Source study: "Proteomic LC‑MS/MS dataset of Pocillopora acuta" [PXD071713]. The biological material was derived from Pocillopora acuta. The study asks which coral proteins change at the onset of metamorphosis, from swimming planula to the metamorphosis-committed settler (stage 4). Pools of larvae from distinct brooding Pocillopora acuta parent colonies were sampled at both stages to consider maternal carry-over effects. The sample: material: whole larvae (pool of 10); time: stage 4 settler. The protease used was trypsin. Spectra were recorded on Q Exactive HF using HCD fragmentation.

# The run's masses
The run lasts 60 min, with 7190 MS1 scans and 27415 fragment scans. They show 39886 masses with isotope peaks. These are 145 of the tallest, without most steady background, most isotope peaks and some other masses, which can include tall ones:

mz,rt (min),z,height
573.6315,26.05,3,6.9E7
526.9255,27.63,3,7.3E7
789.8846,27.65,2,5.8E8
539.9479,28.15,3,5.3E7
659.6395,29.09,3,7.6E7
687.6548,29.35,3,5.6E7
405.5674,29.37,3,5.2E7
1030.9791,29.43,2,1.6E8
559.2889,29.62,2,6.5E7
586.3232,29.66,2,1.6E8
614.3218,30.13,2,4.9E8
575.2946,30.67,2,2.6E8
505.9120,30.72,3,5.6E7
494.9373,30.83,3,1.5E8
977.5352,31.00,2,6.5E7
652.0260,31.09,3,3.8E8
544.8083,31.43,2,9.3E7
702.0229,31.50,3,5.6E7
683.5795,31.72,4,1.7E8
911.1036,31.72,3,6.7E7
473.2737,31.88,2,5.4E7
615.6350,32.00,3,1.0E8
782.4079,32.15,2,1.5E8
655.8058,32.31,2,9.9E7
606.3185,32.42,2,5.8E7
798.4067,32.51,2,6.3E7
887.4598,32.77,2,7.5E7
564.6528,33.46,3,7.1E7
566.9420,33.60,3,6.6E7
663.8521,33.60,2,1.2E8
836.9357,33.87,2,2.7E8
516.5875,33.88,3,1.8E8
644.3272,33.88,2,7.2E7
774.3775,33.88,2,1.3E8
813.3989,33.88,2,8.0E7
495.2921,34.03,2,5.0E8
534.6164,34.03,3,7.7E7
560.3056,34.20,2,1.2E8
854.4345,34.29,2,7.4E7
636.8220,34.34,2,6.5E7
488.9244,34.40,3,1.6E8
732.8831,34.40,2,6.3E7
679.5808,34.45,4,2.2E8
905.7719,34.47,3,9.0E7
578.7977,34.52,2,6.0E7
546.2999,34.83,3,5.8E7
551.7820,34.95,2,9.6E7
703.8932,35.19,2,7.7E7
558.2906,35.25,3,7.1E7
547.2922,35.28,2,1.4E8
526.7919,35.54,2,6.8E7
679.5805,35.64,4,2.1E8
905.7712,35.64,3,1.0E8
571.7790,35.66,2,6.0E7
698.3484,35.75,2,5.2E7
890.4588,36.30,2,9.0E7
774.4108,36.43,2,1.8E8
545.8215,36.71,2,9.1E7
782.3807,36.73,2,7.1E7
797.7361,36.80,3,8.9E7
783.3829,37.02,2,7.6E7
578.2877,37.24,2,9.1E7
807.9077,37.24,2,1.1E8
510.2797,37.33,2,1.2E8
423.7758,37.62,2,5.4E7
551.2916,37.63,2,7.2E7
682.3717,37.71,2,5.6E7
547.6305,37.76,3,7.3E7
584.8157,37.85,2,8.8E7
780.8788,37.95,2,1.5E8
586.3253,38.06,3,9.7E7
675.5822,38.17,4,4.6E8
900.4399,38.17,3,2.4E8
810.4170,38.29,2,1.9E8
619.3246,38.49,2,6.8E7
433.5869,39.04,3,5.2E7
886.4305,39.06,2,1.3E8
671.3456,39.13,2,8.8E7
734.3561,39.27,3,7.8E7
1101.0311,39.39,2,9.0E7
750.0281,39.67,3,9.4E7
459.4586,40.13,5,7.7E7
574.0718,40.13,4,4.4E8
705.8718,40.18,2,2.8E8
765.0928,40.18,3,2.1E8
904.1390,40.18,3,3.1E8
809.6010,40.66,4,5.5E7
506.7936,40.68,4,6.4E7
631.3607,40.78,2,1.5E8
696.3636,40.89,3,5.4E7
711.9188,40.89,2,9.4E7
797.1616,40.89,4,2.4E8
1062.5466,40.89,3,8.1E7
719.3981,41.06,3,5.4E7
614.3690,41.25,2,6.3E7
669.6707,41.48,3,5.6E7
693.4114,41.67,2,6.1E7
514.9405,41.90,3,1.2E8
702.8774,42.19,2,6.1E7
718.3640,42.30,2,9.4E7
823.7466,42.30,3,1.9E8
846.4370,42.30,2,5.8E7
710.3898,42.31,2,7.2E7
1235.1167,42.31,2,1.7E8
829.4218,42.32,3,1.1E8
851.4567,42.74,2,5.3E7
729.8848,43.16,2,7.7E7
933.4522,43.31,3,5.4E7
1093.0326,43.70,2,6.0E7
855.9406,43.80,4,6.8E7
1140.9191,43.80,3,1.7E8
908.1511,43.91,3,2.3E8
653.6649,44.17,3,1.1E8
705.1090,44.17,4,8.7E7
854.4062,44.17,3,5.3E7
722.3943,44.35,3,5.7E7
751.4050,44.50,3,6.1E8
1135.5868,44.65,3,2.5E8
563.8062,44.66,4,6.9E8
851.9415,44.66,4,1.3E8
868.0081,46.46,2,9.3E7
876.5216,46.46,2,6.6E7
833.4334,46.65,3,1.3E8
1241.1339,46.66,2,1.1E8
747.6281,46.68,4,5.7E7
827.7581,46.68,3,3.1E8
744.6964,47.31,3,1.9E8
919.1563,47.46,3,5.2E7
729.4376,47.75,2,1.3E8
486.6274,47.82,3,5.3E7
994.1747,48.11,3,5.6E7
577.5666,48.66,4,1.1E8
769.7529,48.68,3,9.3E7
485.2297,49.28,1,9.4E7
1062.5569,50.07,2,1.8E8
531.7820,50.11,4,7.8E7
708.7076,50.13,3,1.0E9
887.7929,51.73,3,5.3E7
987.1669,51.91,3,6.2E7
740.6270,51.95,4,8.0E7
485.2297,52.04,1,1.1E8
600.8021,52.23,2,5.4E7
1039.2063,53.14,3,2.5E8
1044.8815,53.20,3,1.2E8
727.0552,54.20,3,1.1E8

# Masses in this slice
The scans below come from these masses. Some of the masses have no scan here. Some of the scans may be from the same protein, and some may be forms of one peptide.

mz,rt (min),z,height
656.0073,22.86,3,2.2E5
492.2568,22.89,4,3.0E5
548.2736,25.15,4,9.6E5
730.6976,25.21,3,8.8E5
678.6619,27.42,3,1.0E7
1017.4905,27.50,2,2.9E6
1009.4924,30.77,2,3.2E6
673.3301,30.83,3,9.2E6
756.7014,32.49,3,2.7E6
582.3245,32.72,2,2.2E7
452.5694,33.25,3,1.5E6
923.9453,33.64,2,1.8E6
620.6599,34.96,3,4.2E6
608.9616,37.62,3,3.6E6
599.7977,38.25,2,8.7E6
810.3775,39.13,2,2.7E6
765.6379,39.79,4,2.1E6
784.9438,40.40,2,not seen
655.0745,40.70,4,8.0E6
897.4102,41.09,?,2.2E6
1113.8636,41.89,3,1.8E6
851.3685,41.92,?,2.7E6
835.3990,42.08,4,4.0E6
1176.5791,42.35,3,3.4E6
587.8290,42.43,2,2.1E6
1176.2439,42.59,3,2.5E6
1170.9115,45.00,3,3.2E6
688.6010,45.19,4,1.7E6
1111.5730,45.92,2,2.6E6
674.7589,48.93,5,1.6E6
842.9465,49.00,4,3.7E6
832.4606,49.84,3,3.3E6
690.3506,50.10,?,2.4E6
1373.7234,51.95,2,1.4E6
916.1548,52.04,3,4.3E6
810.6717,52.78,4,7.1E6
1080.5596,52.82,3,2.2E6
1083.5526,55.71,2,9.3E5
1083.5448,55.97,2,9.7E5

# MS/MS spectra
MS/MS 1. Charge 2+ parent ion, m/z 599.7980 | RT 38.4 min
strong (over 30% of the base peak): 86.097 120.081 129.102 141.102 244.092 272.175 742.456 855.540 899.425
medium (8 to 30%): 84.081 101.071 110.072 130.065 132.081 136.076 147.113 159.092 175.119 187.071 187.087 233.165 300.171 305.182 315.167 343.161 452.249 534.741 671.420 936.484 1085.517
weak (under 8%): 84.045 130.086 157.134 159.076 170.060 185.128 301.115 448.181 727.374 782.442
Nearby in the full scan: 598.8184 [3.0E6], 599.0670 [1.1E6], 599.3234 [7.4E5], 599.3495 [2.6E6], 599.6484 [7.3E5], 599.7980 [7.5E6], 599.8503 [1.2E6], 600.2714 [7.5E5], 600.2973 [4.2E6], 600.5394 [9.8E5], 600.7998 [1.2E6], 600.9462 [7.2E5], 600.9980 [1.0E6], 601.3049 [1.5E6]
Putative peptide: LWGDQFFSAK - near certain
Peak labels: Imm-L/I (86.097), y8+ (899.425), Imm-F (120.081), a2+ (272.175), y1-H2O+ (129.102), Imm-W (159.092), y3+ (305.182), y4+ (452.249), y1+ (147.113), b2+ (300.171), Imm-K-NH3 (84.081), y9-NH3++ (534.741), Imm-Q (101.071), y6+ (727.374), int. GDQ (301.115), int. SA (159.076), Imm-Q-NH3 (84.045), y1-NH3+ (130.086), int. GDQF (448.181)
Likely also present: DAGVIAGLNVLR (2+), giving y1+ (175.119), b2+ (187.071), b3+ (244.092), b4+ (343.161), y6+ (671.420), y7+ (742.456), y8+ (855.540)

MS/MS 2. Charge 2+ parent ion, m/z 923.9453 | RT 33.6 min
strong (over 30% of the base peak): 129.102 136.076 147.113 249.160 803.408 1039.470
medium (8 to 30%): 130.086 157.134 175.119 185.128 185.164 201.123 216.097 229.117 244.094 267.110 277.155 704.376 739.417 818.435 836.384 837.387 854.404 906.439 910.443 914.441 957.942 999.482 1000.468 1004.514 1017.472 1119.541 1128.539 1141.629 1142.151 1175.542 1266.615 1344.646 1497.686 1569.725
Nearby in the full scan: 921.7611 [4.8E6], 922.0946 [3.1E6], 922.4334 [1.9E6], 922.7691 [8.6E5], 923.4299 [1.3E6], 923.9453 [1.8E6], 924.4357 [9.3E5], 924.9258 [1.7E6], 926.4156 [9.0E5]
Putative peptide: YLSDTFDWDVTEARK with an M+1 precursor - very likely
Peak labels: Imm-Y (136.076), y1-H2O+ (129.102), y1+ (147.113), a2+ (249.160), p-H2O++ (914.441), y13+ (1569.725), y8+ (1004.514), y1-NH3+ (130.086), y10+ (1266.615), y7+ (818.435), b2+ (277.155), y9+ (1119.541)

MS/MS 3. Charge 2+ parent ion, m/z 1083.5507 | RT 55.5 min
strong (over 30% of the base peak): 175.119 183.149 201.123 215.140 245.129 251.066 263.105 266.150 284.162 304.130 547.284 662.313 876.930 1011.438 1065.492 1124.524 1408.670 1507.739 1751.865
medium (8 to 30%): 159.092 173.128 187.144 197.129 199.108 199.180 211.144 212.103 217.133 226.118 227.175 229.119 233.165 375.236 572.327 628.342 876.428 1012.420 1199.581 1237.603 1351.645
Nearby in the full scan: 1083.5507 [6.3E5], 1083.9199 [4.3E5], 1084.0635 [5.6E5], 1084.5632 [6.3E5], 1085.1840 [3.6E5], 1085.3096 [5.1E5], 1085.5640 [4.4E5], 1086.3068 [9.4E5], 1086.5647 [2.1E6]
Putative peptide: LTSLPFVGNLLSFDDGDSLR - very likely
Peak labels: y13+ (1408.670), y16+ (1751.865), b3-H2O+ (284.162), y9+ (1011.438), y10+ (1124.524), int. FD (263.105), y5+ (547.284), y1+ (175.119), int. LP-CO (183.149), int. SL (201.123), y6+ (662.313), y14+ (1507.739), int. PF (245.129), b2+ (215.140), y16++ M+1 (876.930), int. PF-CO (217.133), int. LP (211.144), y12+ (1351.645), y11+ (1237.603), int. LL (227.175), b2-H2O+ (197.129), y3+ (375.236), int. SL-CO (173.128), y16++ (876.428), int. LL-CO (199.180), a2+ (187.144), int. PFVGNL (628.342)

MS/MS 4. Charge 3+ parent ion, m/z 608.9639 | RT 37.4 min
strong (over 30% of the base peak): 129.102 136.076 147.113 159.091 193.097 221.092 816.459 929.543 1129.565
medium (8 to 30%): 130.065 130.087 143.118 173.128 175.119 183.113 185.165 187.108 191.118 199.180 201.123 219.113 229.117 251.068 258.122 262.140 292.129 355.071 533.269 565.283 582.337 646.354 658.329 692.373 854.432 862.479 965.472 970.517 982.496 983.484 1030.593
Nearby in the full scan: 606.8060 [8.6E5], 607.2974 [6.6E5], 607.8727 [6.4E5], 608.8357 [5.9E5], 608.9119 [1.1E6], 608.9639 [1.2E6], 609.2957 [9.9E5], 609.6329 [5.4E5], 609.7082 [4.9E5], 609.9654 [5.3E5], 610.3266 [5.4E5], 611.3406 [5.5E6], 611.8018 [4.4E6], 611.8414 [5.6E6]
Putative peptide: GYAFAWFQNEHIVDK - near certain
Peak labels: a2+ (193.097), Imm-Y (136.076), Imm-W (159.091), y1-H2O+ (129.102), b2+ (221.092), y9+ (1129.565), y1+ (147.113), b3+ (292.129), int. AF-CO (191.118), int. AF (219.113), y7+ (854.432), y2+ (262.140), y8+ (982.496), y1-NH3+ (130.087), y9++ (565.283), y8-NH3+ (965.472), int. AW (258.122), y10++ (658.329)

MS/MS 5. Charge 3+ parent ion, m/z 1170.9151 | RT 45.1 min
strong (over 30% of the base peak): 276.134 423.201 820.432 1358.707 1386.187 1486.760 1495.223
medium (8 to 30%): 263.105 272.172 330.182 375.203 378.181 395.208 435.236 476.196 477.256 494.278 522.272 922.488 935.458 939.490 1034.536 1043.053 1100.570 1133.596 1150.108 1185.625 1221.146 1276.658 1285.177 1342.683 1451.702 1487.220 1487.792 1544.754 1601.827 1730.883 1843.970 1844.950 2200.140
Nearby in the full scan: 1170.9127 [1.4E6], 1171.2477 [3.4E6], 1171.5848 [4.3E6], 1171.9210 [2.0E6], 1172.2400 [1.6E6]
Putative peptide: GFAFVSMSDQAAVDQILEDKPQVVDGQTVYPR - near certain
Peak labels: y12+ (1358.707), b3+ (276.134), y7+ (820.432), y27++ (1495.223), y25++ (1386.187), b4+ (423.201), y9+ (1034.536), y21++ (1185.625), y16+ (1843.970), y8+ (935.458), a4+ (395.208), y26++ (1451.702), y2+ (272.172), y19++ (1100.570), y28++ (1544.754), y22++ (1221.146), y14+ (1601.827), y15+ (1730.883), a5+ (494.278), y3+ (435.236), y24++ (1342.683), y23-NH3++ (1276.658), y20++ (1150.108), b5+ (522.272), y23++ (1285.177), y18++ (1043.053), y16++ (922.488), y10+ (1133.596), y19+ (2200.140)

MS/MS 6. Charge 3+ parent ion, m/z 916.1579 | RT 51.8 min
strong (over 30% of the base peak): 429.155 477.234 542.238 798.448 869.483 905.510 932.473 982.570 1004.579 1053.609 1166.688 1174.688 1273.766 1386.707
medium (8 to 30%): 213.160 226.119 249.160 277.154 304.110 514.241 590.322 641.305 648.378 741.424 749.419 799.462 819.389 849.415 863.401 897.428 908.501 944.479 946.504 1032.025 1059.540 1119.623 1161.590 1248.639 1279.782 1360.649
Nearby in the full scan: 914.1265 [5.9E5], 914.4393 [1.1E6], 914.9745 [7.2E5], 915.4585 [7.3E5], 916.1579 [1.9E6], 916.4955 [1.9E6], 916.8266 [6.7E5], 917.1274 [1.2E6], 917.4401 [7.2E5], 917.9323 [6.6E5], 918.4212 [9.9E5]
Putative peptide: YIEAIENVPC(cam)GNIVGLVGVDQFLVK - very likely
Peak labels: y8+ (905.510), y11+ (1174.688), b8+ (932.473), y9+ (1004.579), int. PC(cam)GN (429.155), int. PC(cam)GNI (542.238), b4+ (477.234), b5+ (590.322), a2+ (249.160), y6+ (749.419), int. PC(cam)GNIV (641.305), b2+ (277.154)

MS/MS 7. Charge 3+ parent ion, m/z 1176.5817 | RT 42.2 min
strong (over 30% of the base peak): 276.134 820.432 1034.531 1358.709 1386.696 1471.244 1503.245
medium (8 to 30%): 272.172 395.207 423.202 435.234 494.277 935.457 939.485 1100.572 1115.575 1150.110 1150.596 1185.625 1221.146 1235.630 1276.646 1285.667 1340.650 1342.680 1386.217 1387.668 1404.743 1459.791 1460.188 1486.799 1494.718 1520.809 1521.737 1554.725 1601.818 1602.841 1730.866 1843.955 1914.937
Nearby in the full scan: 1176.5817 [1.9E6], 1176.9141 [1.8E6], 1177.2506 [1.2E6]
Putative peptide: GFAFVSM(ox)SDQAAVDQILEDKPQVVDGQTVYPR with an M+1 precursor - near certain
Peak labels: y12+ (1358.709), b3+ (276.134), y7+ (820.432), y27++ (1503.245), y9+ (1034.531), b4+ (423.202), y21++ (1185.625), y25++ (1386.217), y8+ (935.457), y10-H2O+ (1115.575), y13+ (1486.799), y19++ (1100.572), a4+ (395.207), y2+ (272.172), y24++ (1342.680), y22++ (1221.146), y23-NH3++ (1276.646), y20++ (1150.110), y15+ (1730.866), y3+ (435.234), y16+ (1843.955), y14+ (1601.818), y27-NH3++ (1494.718)

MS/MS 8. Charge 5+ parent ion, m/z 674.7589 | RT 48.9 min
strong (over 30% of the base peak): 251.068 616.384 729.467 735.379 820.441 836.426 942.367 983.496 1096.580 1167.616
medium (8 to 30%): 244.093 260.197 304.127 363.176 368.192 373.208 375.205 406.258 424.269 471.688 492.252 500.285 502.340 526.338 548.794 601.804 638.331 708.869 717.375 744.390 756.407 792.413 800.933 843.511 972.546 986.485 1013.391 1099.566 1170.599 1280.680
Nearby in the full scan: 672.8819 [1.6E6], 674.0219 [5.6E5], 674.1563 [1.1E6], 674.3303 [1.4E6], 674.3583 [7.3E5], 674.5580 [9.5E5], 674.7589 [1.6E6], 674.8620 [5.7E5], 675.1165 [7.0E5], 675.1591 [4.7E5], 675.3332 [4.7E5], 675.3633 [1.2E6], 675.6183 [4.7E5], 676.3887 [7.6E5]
Putative peptide: KLFIGGLNEEASEEDIKNVLAIFTPHQPEK with an M+3 precursor - very likely; else KLFIGGLNEEASEEDIKN(deam)VLAIFTPHQPEK with an M+2 precursor - long shot
The extra dalton could be deamidation or an isotope peak.
Peak labels, taking the likeliest candidate: y8+ (983.496), y6+ (735.379), y9+ (1096.580), b6+ (616.384), y7+ (836.426), b7+ (729.467), y10+ (1167.616), y6-H2O+ (717.375), b8+ (843.511), y9++ (548.794), y3+ (373.208), b4+ (502.340), y6++ (368.192), b9+ (972.546), y8++ (492.252), int. PHQ (363.176), y5+ (638.331), int. NE (244.093), int. FIGG (375.205)

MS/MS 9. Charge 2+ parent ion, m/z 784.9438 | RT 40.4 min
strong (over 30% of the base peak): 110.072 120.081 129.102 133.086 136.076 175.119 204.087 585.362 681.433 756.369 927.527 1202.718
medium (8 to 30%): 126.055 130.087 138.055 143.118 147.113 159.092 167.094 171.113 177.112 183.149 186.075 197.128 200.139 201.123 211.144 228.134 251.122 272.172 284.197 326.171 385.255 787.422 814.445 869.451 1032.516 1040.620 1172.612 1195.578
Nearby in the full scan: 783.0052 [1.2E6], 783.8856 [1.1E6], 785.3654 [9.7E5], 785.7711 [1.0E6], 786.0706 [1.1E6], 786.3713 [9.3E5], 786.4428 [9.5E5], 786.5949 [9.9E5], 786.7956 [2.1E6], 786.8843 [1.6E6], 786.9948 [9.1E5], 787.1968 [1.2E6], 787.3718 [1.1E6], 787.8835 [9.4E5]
Putative peptide: IGIIGGTGLSDPDILK - very likely
Peak labels: y1-H2O+ (129.102), y5+ (585.362), y12+ (1172.612), y1+ (147.113), b3+ (284.197), b2+ (171.113), y7+ (787.422), y1-NH3+ (130.087), a2+ (143.118)

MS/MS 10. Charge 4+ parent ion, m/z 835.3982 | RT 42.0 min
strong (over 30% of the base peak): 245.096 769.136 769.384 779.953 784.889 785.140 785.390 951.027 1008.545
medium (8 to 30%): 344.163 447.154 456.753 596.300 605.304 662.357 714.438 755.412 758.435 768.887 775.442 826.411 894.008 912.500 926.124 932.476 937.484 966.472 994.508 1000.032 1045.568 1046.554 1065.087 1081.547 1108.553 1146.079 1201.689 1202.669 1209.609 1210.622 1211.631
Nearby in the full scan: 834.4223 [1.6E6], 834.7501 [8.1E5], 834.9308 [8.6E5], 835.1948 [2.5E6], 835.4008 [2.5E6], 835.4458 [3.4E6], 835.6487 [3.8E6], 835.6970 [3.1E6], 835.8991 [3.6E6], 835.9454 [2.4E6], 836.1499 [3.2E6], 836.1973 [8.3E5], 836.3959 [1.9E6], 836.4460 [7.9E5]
Putative peptide: SDPM(ox)VQC(cam)TIEESGEHIVAGAGELHLEIC(cam)LK - very likely
Peak labels: y28++++ M+1 (785.140), y8-NH3+ (1008.545), y28++++ M+2 (785.390), y28++++ (784.889), y10+ (1211.631), y6+ (775.442), y14++ (755.412), y7+ (912.500), y21++ (1146.079), y5+ (662.357), b4+ (447.154), y20++ (1081.547), y7++ (456.753), int. PM(ox)V (344.163)

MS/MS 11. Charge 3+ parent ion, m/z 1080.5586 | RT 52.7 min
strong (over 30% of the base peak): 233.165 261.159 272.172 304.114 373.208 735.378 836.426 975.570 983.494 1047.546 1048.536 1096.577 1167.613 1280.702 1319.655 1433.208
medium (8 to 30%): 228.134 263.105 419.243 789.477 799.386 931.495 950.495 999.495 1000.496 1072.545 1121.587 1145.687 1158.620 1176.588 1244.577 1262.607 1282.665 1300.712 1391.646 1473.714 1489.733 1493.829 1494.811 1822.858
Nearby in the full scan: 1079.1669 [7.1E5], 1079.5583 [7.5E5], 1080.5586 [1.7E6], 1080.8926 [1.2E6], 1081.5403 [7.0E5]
Putative peptide: LFIGGLNEEASEEDIKNVLAIFTPHQPEK with an M+1 precursor - very likely
Peak labels: b2+ (261.159), a2+ (233.165), y10+ (1167.613), y8+ (983.494), y6+ (735.378), y11+ (1280.702), y9+ (1096.577), y7+ (836.426), y26++ (1433.208), y3+ (373.208), y23++ (1319.655), int. LN (228.134)

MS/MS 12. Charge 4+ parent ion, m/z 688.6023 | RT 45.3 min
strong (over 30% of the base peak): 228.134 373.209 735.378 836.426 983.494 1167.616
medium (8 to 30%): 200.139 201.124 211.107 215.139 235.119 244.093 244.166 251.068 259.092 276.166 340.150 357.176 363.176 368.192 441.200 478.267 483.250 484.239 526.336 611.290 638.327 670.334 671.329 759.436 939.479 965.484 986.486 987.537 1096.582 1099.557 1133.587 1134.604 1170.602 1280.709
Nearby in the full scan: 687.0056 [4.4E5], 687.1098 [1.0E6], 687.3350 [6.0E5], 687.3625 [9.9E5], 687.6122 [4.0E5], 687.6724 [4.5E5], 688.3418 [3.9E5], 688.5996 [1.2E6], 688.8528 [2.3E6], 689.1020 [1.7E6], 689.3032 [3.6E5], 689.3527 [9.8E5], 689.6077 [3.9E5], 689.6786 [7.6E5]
Putative peptide: LNEEASEEDIKNVLAIFTPHQPEK - very likely
Peak labels: y6+ (735.378), y8+ (983.494), b2+ (228.134), y10+ (1167.616), y7+ (836.426), y3+ (373.209), y9+ (1096.582), y6++ (368.192), int. PHQ (363.176), b2-NH3+ (211.107), y5+ (638.327), int. PH (235.119), int. NE (244.093), a2+ (200.139), y11+ (1280.709), y4-NH3+ (484.239), b3+ (357.176), y20++ (1133.587), b3-NH3+ (340.150), int. EE (259.092), y8-H2O+ (965.484)

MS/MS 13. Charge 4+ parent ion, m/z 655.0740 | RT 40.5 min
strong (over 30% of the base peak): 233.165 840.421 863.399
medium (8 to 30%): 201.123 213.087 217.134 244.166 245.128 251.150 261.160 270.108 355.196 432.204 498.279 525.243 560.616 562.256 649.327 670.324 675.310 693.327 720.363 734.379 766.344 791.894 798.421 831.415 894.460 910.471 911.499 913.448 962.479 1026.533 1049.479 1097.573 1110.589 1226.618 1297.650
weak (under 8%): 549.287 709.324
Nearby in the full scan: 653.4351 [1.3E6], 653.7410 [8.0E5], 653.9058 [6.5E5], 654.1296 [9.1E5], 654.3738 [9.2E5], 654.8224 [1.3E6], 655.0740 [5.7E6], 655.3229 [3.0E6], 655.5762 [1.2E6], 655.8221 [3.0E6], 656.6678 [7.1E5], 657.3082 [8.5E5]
Putative peptide: LFMTAEPFPDGLAEAIDKGDVHSR with an M+1 precursor - near certain
Peak labels: y16++ (840.421), a2+ (233.165), b2+ (261.160), y14++ (734.379), y16+++ (560.616), y15++ (791.894), y8+ (913.448), y7+ (798.421), int. PF-CO (217.134), y12++ (649.327), y6+ (670.324), y18++ (962.479), y10+ (1097.573), y4+ (498.279), y9+ (1026.533), b6+ (693.327), y12+ (1297.650), y16-H2O++ (831.415), y11+ (1226.618), int. PF (245.128), b6-H2O+ (675.310), int. PDG (270.108), int. PD (213.087), y10++ (549.287)

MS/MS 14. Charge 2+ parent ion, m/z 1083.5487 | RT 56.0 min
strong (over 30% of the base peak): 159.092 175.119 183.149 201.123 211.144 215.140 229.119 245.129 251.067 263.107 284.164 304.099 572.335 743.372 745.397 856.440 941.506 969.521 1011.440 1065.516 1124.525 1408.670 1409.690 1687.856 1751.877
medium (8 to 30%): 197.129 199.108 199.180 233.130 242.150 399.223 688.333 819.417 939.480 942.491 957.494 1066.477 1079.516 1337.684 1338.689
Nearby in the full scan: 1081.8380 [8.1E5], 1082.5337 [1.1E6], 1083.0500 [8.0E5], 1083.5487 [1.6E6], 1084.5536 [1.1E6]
Same precursor as scan 3 and at about the same time. Shared peaks include that scan's b2+, y1+, y9+, y10+, y13+ and y16+.
Putative peptide: LTSLPFVGNLLSFDDGDSLR - very likely
Peak labels: y16+ (1751.877), y1+ (175.119), y13+ (1408.670), b3-H2O+ (284.164), b2+ (215.140), y9+ (1011.440), y10+ (1124.525), b2-H2O+ (197.129), int. TSLP (399.223)

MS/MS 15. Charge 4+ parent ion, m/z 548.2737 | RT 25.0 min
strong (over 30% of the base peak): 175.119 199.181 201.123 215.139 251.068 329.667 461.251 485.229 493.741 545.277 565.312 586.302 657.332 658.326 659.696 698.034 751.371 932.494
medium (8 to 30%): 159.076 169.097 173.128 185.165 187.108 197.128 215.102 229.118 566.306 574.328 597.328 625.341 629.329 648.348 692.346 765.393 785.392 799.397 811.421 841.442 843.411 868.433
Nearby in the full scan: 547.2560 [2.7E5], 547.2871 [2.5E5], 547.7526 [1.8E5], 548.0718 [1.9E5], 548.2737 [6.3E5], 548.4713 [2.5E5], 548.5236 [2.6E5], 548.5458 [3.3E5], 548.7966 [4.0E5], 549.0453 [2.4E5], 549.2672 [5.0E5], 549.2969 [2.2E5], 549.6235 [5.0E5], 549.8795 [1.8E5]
Putative peptide: not identified

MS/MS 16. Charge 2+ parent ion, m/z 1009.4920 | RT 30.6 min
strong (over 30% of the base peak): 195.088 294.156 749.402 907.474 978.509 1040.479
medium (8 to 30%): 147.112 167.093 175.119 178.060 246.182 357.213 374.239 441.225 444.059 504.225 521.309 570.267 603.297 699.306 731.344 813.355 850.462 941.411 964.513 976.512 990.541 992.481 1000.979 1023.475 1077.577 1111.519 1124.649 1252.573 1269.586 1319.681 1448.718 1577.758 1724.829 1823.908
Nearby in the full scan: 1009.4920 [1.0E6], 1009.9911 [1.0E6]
Putative peptide: GHVFEENQVAGTPMFQVK - near certain
Peak labels: b2+ (195.088), b3+ (294.156), y6+ (749.402), y9+ (978.509), y8+ (907.474), b9+ (1040.479), y15+ (1724.829), b8+ (941.411), b12+ (1269.586), y10+ (1077.577), b5+ (570.267), b6+ (699.306), b10+ (1111.519), int. PMFQ (504.225), b4+ (441.225), y12+ (1319.681), y4+ (521.309), y13+ (1448.718), y14+ (1577.758), p-NH3++ (1000.979), int. PMFQV (603.297), y1+ (147.112), b7+ (813.355), b12-NH3+ (1252.573), y2+ (246.182), a2+ (167.093), y16+ (1823.908), y3-NH3+ (357.213), y3+ (374.239)

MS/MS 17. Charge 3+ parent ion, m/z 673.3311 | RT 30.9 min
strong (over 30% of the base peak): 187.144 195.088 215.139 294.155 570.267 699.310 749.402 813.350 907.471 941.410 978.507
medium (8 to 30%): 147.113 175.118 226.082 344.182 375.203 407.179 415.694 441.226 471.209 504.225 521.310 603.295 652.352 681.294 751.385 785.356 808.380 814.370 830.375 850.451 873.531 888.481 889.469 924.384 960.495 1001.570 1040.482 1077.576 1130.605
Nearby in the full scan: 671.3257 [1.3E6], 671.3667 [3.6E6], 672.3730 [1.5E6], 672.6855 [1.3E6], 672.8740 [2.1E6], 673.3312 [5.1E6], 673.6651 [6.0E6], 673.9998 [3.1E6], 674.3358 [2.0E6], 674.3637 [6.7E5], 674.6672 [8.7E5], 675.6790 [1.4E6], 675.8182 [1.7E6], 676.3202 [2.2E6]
The same neutral mass as scan 16, at another charge and at about the same time. The peaks in common include scan 16's b8+, b9+, y1+, y4+, y6+, y8+, y9+ and y10+.
Putative peptide: GHVFEENQVAGTPMFQVK - near certain
Peak labels: y6+ (749.402), y9+ (978.507), b8+ (941.410), y8+ (907.471), b6+ (699.310), b5+ (570.267), b3+ (294.155), b2+ (195.088), b7+ (813.350), y6++ (375.203), y9-H2O+ (960.495), b7++ (407.179), b8++ (471.209), b4+ (441.226), y4+ (521.310), int. PMFQ (504.225), y1+ (147.113), b15-NH3++ (814.370), int. PMFQV (603.295), b8-NH3+ (924.384), y10+ (1077.576), a7+ (785.356), y7+ (850.451), b9+ (1040.482), b6-H2O+ (681.294), y5+ (652.352)

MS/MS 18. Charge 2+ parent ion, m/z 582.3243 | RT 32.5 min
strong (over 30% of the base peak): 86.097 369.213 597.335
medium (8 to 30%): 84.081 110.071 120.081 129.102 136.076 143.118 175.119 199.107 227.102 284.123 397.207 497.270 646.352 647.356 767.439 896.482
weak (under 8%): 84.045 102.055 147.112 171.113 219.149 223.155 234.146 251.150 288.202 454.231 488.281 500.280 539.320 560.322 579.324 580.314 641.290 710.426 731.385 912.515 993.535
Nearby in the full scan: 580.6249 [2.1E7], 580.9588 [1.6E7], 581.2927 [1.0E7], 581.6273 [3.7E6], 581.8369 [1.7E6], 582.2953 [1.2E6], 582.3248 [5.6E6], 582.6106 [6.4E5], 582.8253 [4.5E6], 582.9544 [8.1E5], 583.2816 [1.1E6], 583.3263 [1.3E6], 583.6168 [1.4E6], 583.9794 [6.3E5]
Putative peptide: GLPEGIPPLDR - near certain
Peak labels: y5+ (597.335), Imm-L/I (86.097), a4+ (369.213), int. PEG (284.123), y7+ (767.439), int. PE (227.102), b4+ (397.207), y1+ (175.119), y9++ (497.270), a2+ (143.118), y8+ (896.482), int. PE-CO (199.107), b7-H2O+ (646.352), y9+ (993.535), y5-H2O+ (579.324), y5-NH3+ (580.314), b2+ (171.113), b5+ (454.231), Imm-E-H2O (84.045), Imm-E (102.055), y4+ (500.280)

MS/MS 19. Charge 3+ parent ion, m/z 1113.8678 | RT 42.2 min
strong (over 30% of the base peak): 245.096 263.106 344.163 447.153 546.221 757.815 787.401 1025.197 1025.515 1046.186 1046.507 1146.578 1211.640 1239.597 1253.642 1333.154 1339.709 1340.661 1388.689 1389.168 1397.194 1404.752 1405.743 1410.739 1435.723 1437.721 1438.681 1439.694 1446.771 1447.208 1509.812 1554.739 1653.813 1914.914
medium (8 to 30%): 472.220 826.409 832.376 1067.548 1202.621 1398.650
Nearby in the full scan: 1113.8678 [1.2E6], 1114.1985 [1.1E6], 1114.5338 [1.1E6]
Putative peptide: SDPM(ox)VQC(cam)TIEESGEHIVAGAGELHLEIC(cam)LK with an M+1 precursor - likely; else SDP(ox)MVQC(cam)TIEESGEHIVAGAGELHLEIC(cam)LK with an M+1 precursor - long shot
The fragments leave the site open.
Peak labels, taking the likeliest candidate: y14+ (1509.812), y13+ (1410.739), y25-NH3++ (1388.689), y26-H2O++ (1437.721), y24++ (1333.154), y12+ (1339.709), b4+ (447.153), int. PM(ox)V (344.163), b5+ (546.221), y25++ (1397.194), y10+ (1211.640), int. PM(ox)VQ (472.220), y22++ (1202.621)

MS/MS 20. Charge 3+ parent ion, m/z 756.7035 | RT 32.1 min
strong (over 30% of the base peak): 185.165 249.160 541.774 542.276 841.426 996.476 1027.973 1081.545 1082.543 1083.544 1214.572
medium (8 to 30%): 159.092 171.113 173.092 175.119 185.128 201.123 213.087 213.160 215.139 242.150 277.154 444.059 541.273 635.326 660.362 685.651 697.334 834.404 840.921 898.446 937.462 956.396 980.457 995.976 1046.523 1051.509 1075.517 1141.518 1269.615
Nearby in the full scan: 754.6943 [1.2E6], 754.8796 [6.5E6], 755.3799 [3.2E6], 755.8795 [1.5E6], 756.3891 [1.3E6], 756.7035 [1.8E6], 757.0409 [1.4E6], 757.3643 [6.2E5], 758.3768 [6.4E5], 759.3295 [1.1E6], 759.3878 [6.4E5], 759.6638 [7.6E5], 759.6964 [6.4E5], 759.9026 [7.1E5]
Putative peptide: KIWC(cam)FGPEGTGPNM(ox)VIDTTK with an M+1 precursor - toss-up; else TIEQFQANVAQATFQDGRSR with an M+1 precursor - long shot
Different peptides fit this precursor.
Peak labels, taking the likeliest candidate: y8+ (937.462), Imm-W (159.092), b9+ (1075.517)

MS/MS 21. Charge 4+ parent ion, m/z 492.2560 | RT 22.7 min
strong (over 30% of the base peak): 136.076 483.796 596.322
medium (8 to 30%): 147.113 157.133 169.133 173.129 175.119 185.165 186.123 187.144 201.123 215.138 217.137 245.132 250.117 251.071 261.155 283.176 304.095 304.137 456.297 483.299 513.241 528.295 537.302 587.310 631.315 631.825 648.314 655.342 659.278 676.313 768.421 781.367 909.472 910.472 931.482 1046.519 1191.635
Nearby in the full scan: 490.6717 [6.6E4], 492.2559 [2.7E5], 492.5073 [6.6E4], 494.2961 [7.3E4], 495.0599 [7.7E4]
Putative peptide: IMGPNYVPGKKEDLYNK - near certain
Peak labels: y10++ (596.322), Imm-Y (136.076), y1+ (147.113), b6+ (676.313), a2+ (217.137), y2+ (261.155), a6+ (648.314), b5+ (513.241), y6+ (781.367), int. GK (186.123), b6-NH3+ (659.278), int. PGK (283.176), y7+ M+1 (910.472), y4+ (537.302), y10-H2O++ (587.310), int. PGKKED (655.342), b2+ (245.132), y7+ (909.472), y10+ (1191.635)

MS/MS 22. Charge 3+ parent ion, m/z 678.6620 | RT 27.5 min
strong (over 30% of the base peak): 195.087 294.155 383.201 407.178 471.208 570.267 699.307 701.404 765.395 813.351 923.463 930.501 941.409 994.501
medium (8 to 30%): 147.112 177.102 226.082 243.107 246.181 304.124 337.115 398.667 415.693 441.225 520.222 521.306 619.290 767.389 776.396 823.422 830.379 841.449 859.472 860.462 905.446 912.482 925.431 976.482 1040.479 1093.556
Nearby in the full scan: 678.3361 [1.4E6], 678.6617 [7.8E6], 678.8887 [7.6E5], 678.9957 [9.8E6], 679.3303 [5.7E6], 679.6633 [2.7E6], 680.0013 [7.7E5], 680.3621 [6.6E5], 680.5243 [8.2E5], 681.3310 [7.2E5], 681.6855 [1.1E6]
Relative to scan 17, the neutral mass is about 15.99 Da heavier. The peaks in common include scan 17's b6+, b7+, b7++, b8+, b8++, b9+, y1+ and y4+. Moved by the same mass, divided by the ion's charge: scan 17's y6+ to 765.395, y6++ to 383.201, y8+ to 923.463, y9+ to 994.501.
Putative peptide: GHVFEENQVAGTPM(ox)FQVK - near certain
Peak labels: b8+ (941.409), y9+ (994.501), y6+ (765.395), b3+ (294.155), b6+ (699.307), y9-CH4SO+ (930.501), y8+ (923.463), b5+ (570.267), y6++ (383.201), b7+ (813.351), b2+ (195.087), b8++ (471.208), b7++ (407.178), y8-CH4SO+ (859.472), b4+ (441.225), y9-H2O+ (976.482), int. PM(ox)FQ (520.222), y8-H2O+ (905.446), int. PM(ox)FQV (619.290), b9+ (1040.479), y1+ (147.112), b7-NH3++ (398.667), y4+ (521.306), int. NQ (243.107), y2+ (246.181)

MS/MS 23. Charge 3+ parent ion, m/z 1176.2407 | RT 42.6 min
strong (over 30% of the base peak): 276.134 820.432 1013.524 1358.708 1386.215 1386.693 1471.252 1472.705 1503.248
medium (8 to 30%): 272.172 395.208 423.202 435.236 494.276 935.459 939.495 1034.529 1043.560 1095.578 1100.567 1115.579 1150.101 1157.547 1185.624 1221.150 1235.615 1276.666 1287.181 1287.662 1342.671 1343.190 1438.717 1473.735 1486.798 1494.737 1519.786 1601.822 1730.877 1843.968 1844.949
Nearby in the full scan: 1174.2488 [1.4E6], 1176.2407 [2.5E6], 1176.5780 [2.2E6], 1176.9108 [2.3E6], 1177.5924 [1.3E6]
Relative to scan 5, this peptide measures about 15.98 Da heavier. Recurring here: scan 5's y15+, y16+, y19++, y20++, y21++, y22++, y24++ and y25++.
Putative peptide: GFAFVSM(ox)SDQAAVDQILEDKPQVVDGQTVYPR - near certain
Peak labels: y12+ (1358.708), b3+ (276.134), y7+ (820.432), y27++ (1503.248), y25++ (1386.215), b4+ (423.202), y9+ (1034.529), y21++ (1185.624), y19++ (1100.567), y13+ (1486.798), y8+ (935.459), a4+ (395.208), y14+ (1601.822), y22++ (1221.150), y16+ (1843.968), y24++ (1342.671), y2+ (272.172), y20++ (1150.101), y27-NH3++ (1494.737), y23-NH3++ (1276.666), y10-H2O+ (1115.579), y3+ (435.236), y15+ (1730.877)

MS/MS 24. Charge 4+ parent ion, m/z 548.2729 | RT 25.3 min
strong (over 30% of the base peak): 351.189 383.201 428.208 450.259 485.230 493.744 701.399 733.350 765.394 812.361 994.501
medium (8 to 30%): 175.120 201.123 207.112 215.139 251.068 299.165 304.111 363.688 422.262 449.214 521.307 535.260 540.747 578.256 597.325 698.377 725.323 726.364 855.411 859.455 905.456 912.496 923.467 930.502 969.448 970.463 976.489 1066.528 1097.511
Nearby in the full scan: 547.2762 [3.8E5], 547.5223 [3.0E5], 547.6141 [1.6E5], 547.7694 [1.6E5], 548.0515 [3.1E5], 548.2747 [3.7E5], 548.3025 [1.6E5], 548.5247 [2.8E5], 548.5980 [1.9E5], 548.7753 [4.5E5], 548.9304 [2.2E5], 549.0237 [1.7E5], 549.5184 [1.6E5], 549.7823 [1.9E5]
Against scan 22, the neutral mass is about 156.10 Da heavier. Recurring here: that scan's y4+, y6+, y6++, y8+ and y9+. Shifted by that mass: scan 22's b2+ to 351.189 (b3+ here), b3+ to 450.259 (b4+ here), b4+ to 597.325 (b5+ here), b5+ to 726.364 (b6+ here), b6+ to 855.411 (b7+ here).
Putative peptide: RGHVFEENQVAGTPM(ox)FQVK - near certain
Peak labels: b8++ (485.230), y6+ (765.394), b7++ (428.208), b4+ (450.259), y6-CH4SO+ (701.399), b3+ (351.189), y9+ (994.501), y6++ (383.201), b6+ (726.364), b8+ (969.448), y8+ (923.467), b6++ (363.688), b7+ (855.411), b5+ (597.325), y9-H2O+ (976.489), b9-NH3++ (540.747), y4+ (521.307), a6+ (698.377), y9-CH4SO+ (930.502), b9+ (1097.511), y8-H2O+ (905.456), a4+ (422.262), b5++ (299.165)
Likely also present: VAFKGDDVSFEC(cam)AAK (3+), giving y4+ (449.214), y5+ (578.256), y6+ (725.323), b7+ (733.350), y7+ (812.361)

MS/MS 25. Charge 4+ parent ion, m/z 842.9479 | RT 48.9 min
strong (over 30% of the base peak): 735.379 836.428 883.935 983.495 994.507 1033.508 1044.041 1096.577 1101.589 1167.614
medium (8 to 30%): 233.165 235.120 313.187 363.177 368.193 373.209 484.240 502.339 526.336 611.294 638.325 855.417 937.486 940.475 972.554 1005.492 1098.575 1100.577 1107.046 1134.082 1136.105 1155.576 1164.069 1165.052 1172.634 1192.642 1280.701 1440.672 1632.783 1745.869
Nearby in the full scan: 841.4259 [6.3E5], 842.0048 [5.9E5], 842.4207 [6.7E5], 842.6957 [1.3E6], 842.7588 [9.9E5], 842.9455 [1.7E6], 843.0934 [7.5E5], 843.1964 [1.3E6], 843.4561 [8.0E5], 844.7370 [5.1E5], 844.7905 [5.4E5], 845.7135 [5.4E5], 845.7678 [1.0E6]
Putative peptide: KLFIGGLNEEASEEDIKNVLAIFTPHQPEK with an M+2 precursor - near certain
Peak labels: y6+ (735.379), y8+ (983.495), y7+ (836.428), y10+ (1167.614), b18++ (994.507), b10+ (1101.589), b19++ (1044.041), y9+ (1096.577), y3+ (373.209), b16+ (1745.869), b21++ (1136.105), y6++ (368.193), int. PHQ (363.177), b20++ (1100.577), y11+ (1280.701), b9+ (972.554), y5+ (638.325), b4+ (502.339), b11+ (1172.634), b15+ (1632.783), int. PH (235.120), y4-NH3+ (484.240), b17++ (937.486), b22++ (1192.642)

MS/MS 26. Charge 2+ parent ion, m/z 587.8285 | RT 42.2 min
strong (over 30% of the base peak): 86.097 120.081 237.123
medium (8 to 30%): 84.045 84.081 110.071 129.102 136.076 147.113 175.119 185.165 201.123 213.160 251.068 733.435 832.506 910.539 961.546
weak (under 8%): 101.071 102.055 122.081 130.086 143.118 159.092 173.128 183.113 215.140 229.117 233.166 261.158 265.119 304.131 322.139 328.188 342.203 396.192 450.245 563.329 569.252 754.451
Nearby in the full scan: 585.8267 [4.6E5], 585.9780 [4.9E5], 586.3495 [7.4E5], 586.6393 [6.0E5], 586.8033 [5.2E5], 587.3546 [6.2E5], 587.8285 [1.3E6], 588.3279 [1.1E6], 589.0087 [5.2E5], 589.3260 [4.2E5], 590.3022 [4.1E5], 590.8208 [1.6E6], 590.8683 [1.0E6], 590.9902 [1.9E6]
Putative peptide: TYGVTFFLVK - very likely
Peak labels: Imm-L/I (86.097), a2+ (237.123), Imm-F (120.081), int. LV-CO (185.165), y1-H2O+ (129.102), Imm-Y (136.076), Imm-K-NH3 (84.081), int. LV (213.160), y8+ (910.539), y1+ (147.113), int. VT (201.123), b2+ (265.119), int. FL-CO (233.166), y1-NH3+ (130.086), y6+ (754.451), int. VT-CO (173.128), b3+ (322.139), b3-H2O+ (304.131), int. VT-H2O (183.113), int. FL (261.158), int. TFF (396.192)

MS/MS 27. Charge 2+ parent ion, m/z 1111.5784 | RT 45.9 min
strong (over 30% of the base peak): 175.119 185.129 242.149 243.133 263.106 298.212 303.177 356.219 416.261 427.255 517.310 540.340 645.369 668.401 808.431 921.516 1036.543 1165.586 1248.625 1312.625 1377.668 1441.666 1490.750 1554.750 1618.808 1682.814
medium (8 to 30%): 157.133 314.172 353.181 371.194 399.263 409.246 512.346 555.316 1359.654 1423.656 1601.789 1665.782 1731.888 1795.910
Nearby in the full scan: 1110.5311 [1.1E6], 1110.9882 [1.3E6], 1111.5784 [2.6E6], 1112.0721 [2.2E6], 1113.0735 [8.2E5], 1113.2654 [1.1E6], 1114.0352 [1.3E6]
Putative peptide: ALLELQLEM(ox)EDLYQTLQR - very likely
Peak labels: b4+ (427.255), y11-CH4SO+ (1377.668), y11+ (1441.666), y12-CH4SO+ (1490.750), y12+ (1554.750), y6+ (808.431), y5+ (645.369), y8+ (1036.543), y4+ (517.310), y9+ (1165.586), int. LE (243.133), y7+ (921.516), b3+ (298.212), y10+ (1312.625), b2+ (185.129), y10-CH4SO+ (1248.625), y1+ (175.119), y13-CH4SO+ (1618.808), y13+ (1682.814), b5+ (540.340), b6+ (668.401), int. LLE (356.219), y2+ (303.177), y3+ (416.261), int. LQ (242.149), y13-NH3+ (1665.782), y14-CH4SO+ (1731.888), a2+ (157.133), y11-H2O+ (1423.656), a4+ (399.263), b4-H2O+ (409.246), int. ELQ-H2O (353.181), a5+ (512.346), int. ELQ (371.194)

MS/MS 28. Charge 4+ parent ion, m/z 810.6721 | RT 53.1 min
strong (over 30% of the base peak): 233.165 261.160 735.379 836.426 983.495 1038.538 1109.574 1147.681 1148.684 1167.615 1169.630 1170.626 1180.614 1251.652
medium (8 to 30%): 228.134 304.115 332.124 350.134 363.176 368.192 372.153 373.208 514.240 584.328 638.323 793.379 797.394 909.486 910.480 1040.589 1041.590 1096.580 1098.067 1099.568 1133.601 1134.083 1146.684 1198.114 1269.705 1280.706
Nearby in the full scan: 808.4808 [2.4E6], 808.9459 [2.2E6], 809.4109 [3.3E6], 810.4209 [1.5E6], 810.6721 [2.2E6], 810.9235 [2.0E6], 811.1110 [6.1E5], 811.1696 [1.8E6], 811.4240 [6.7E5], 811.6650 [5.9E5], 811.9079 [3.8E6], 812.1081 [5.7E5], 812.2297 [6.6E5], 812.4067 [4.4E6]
Putative peptide: LFIGGLNEEASEEDIKNVLAIFTPHQPEK with an M+1 precursor - very likely
Peak labels: a2+ (233.165), b2+ (261.160), y6+ (735.379), y8+ (983.495), y10+ (1167.615), y7+ (836.426), y9+ (1096.580), y11+ (1280.706), y3+ (373.208), int. LN (228.134), y19++ (1098.067), y6++ (368.192), int. PHQ (363.176), y21++ (1198.114), y5+ (638.323)

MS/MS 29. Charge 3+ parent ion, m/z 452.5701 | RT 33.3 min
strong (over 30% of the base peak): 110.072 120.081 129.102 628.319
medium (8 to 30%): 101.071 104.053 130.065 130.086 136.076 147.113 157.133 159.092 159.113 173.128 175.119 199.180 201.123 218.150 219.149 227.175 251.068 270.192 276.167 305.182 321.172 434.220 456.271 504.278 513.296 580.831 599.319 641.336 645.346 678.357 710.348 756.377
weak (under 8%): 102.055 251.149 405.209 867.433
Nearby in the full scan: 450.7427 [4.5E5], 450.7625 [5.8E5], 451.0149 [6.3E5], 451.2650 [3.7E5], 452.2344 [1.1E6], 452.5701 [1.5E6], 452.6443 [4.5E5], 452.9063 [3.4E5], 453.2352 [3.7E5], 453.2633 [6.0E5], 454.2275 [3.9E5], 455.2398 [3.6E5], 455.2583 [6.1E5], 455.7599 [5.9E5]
Putative peptide: RLWGDQFFSAK with an M+1 precursor - near certain
Peak labels: Imm-F (120.081), y1-H2O+ (129.102), b5+ (628.319), y1+ (147.113), y3+ (305.182), b4+ (513.296), y2-NH3+ (201.123), y5+ (599.319), y2+ (218.150), b2+ (270.192), Imm-W (159.092), y1-NH3+ (130.086), b3+ (456.271), b6+ (756.377), Imm-Q (101.071), y6-NH3+ (710.348)

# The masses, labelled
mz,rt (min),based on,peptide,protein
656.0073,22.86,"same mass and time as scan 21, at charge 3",IMGPNYVPGKKEDLYNK,Tr-type G domain-containing protein (A0A3M6TZW6)
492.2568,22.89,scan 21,IMGPNYVPGKKEDLYNK,Tr-type G domain-containing protein (A0A3M6TZW6)
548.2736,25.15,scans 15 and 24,RGHVFEENQVAGTPM(ox)FQVK,Tr-type G domain-containing protein (A0A3M6TZW6)
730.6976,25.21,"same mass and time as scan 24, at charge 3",RGHVFEENQVAGTPM(ox)FQVK,Tr-type G domain-containing protein (A0A3M6TZW6)
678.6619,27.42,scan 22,GHVFEENQVAGTPM(ox)FQVK,Tr-type G domain-containing protein (A0A3M6TZW6)
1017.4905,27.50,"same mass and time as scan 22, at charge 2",GHVFEENQVAGTPM(ox)FQVK,Tr-type G domain-containing protein (A0A3M6TZW6)
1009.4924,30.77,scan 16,GHVFEENQVAGTPMFQVK,Tr-type G domain-containing protein (A0A3M6TZW6)
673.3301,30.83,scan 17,GHVFEENQVAGTPMFQVK,Tr-type G domain-containing protein (A0A3M6TZW6)
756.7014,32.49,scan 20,KIWC(cam)FGPEGTGPNM(ox)VIDTTK with an M+1 precursor (only a guess),"Tr-type G domain-containing protein (A0A3M6TZW6), if the peptide is right"
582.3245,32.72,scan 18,GLPEGIPPLDR,Tr-type G domain-containing protein (A0A3M6TZW6)
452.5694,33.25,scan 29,RLWGDQFFSAK with an M+1 precursor,Tr-type G domain-containing protein (A0A3M6TZW6)
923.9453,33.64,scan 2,YLSDTFDWDVTEARK with an M+1 precursor,Tr-type G domain-containing protein (A0A3M6TZW6)
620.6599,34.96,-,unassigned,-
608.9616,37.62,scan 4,GYAFAWFQNEHIVDK,RRM domain-containing protein (A0A3M6V0W7)
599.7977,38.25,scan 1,LWGDQFFSAK,Tr-type G domain-containing protein (A0A3M6TZW6)
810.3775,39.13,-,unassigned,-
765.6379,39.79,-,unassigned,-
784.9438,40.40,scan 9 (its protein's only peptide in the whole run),IGIIGGTGLSDPDILK,S-methyl-5'-thioadenosine phosphorylase (A0A3M6TIH3) (rests on one peptide)
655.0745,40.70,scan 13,LFMTAEPFPDGLAEAIDKGDVHSR with an M+1 precursor,Tr-type G domain-containing protein (A0A3M6TZW6)
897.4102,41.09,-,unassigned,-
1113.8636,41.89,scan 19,SDPM(ox)VQC(cam)TIEESGEHIVAGAGELHLEIC(cam)LK with an M+1 precursor (site uncertain),Tr-type G domain-containing protein (A0A3M6TZW6)
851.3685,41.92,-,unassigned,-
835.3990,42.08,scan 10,SDPM(ox)VQC(cam)TIEESGEHIVAGAGELHLEIC(cam)LK,Tr-type G domain-containing protein (A0A3M6TZW6)
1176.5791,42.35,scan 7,GFAFVSM(ox)SDQAAVDQILEDKPQVVDGQTVYPR with an M+1 precursor,RRM domain-containing protein (A0A3M6V0W7)
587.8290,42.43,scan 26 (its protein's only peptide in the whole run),TYGVTFFLVK,Talin-2 (A0AAU9WAR7) (rests on one peptide)
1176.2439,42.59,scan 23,GFAFVSM(ox)SDQAAVDQILEDKPQVVDGQTVYPR,RRM domain-containing protein (A0A3M6V0W7)
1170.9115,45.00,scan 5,GFAFVSMSDQAAVDQILEDKPQVVDGQTVYPR,RRM domain-containing protein (A0A3M6V0W7)
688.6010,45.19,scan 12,LNEEASEEDIKNVLAIFTPHQPEK,RRM domain-containing protein (A0A3M6V0W7)
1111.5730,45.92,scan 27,ALLELQLEM(ox)EDLYQTLQR,Tr-type G domain-containing protein (A0A3M6TZW6)
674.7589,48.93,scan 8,KLFIGGLNEEASEEDIKNVLAIFTPHQPEK with an M+3 precursor,RRM domain-containing protein (A0A3M6V0W7)
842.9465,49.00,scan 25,KLFIGGLNEEASEEDIKNVLAIFTPHQPEK with an M+2 precursor,RRM domain-containing protein (A0A3M6V0W7)
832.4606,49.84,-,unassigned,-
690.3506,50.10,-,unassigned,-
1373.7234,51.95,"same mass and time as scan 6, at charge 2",YIEAIENVPC(cam)GNIVGLVGVDQFLVK,Tr-type G domain-containing protein (A0A3M6TZW6)
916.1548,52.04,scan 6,YIEAIENVPC(cam)GNIVGLVGVDQFLVK,Tr-type G domain-containing protein (A0A3M6TZW6)
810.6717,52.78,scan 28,LFIGGLNEEASEEDIKNVLAIFTPHQPEK with an M+1 precursor,RRM domain-containing protein (A0A3M6V0W7)
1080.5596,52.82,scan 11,LFIGGLNEEASEEDIKNVLAIFTPHQPEK with an M+1 precursor,RRM domain-containing protein (A0A3M6V0W7)
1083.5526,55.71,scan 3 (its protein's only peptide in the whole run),LTSLPFVGNLLSFDDGDSLR,Steroid 21-hydroxylase (A0AAU9XUF5) (rests on one peptide)
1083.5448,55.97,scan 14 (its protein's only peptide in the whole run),LTSLPFVGNLLSFDDGDSLR,Steroid 21-hydroxylase (A0AAU9XUF5) (rests on one peptide)

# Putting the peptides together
- Scans 1, 2, 6, 10, 13, 16, 17, 18, 19, 21, 22, 24, 27 and 29: 11 peptides of Tr-type G domain-containing protein (pdam_00007646, A0A3M6TZW6, Pocillopora damicornis). These scans cover residues 163-180, 246-256, 412-428, 440-464, 513-542, 585-608, 617-631, 750-768 and 827-837 of its 842 residues. Scan 20 may belong here too.
- Scans 4, 5, 7, 8, 11, 12, 23, 25 and 28: 5 peptides of RRM domain-containing protein (pdam_00019346, A0A3M6V0W7, Pocillopora damicornis). These scans cover residues 54-85, 103-132 and 146-160 of its 317 residues.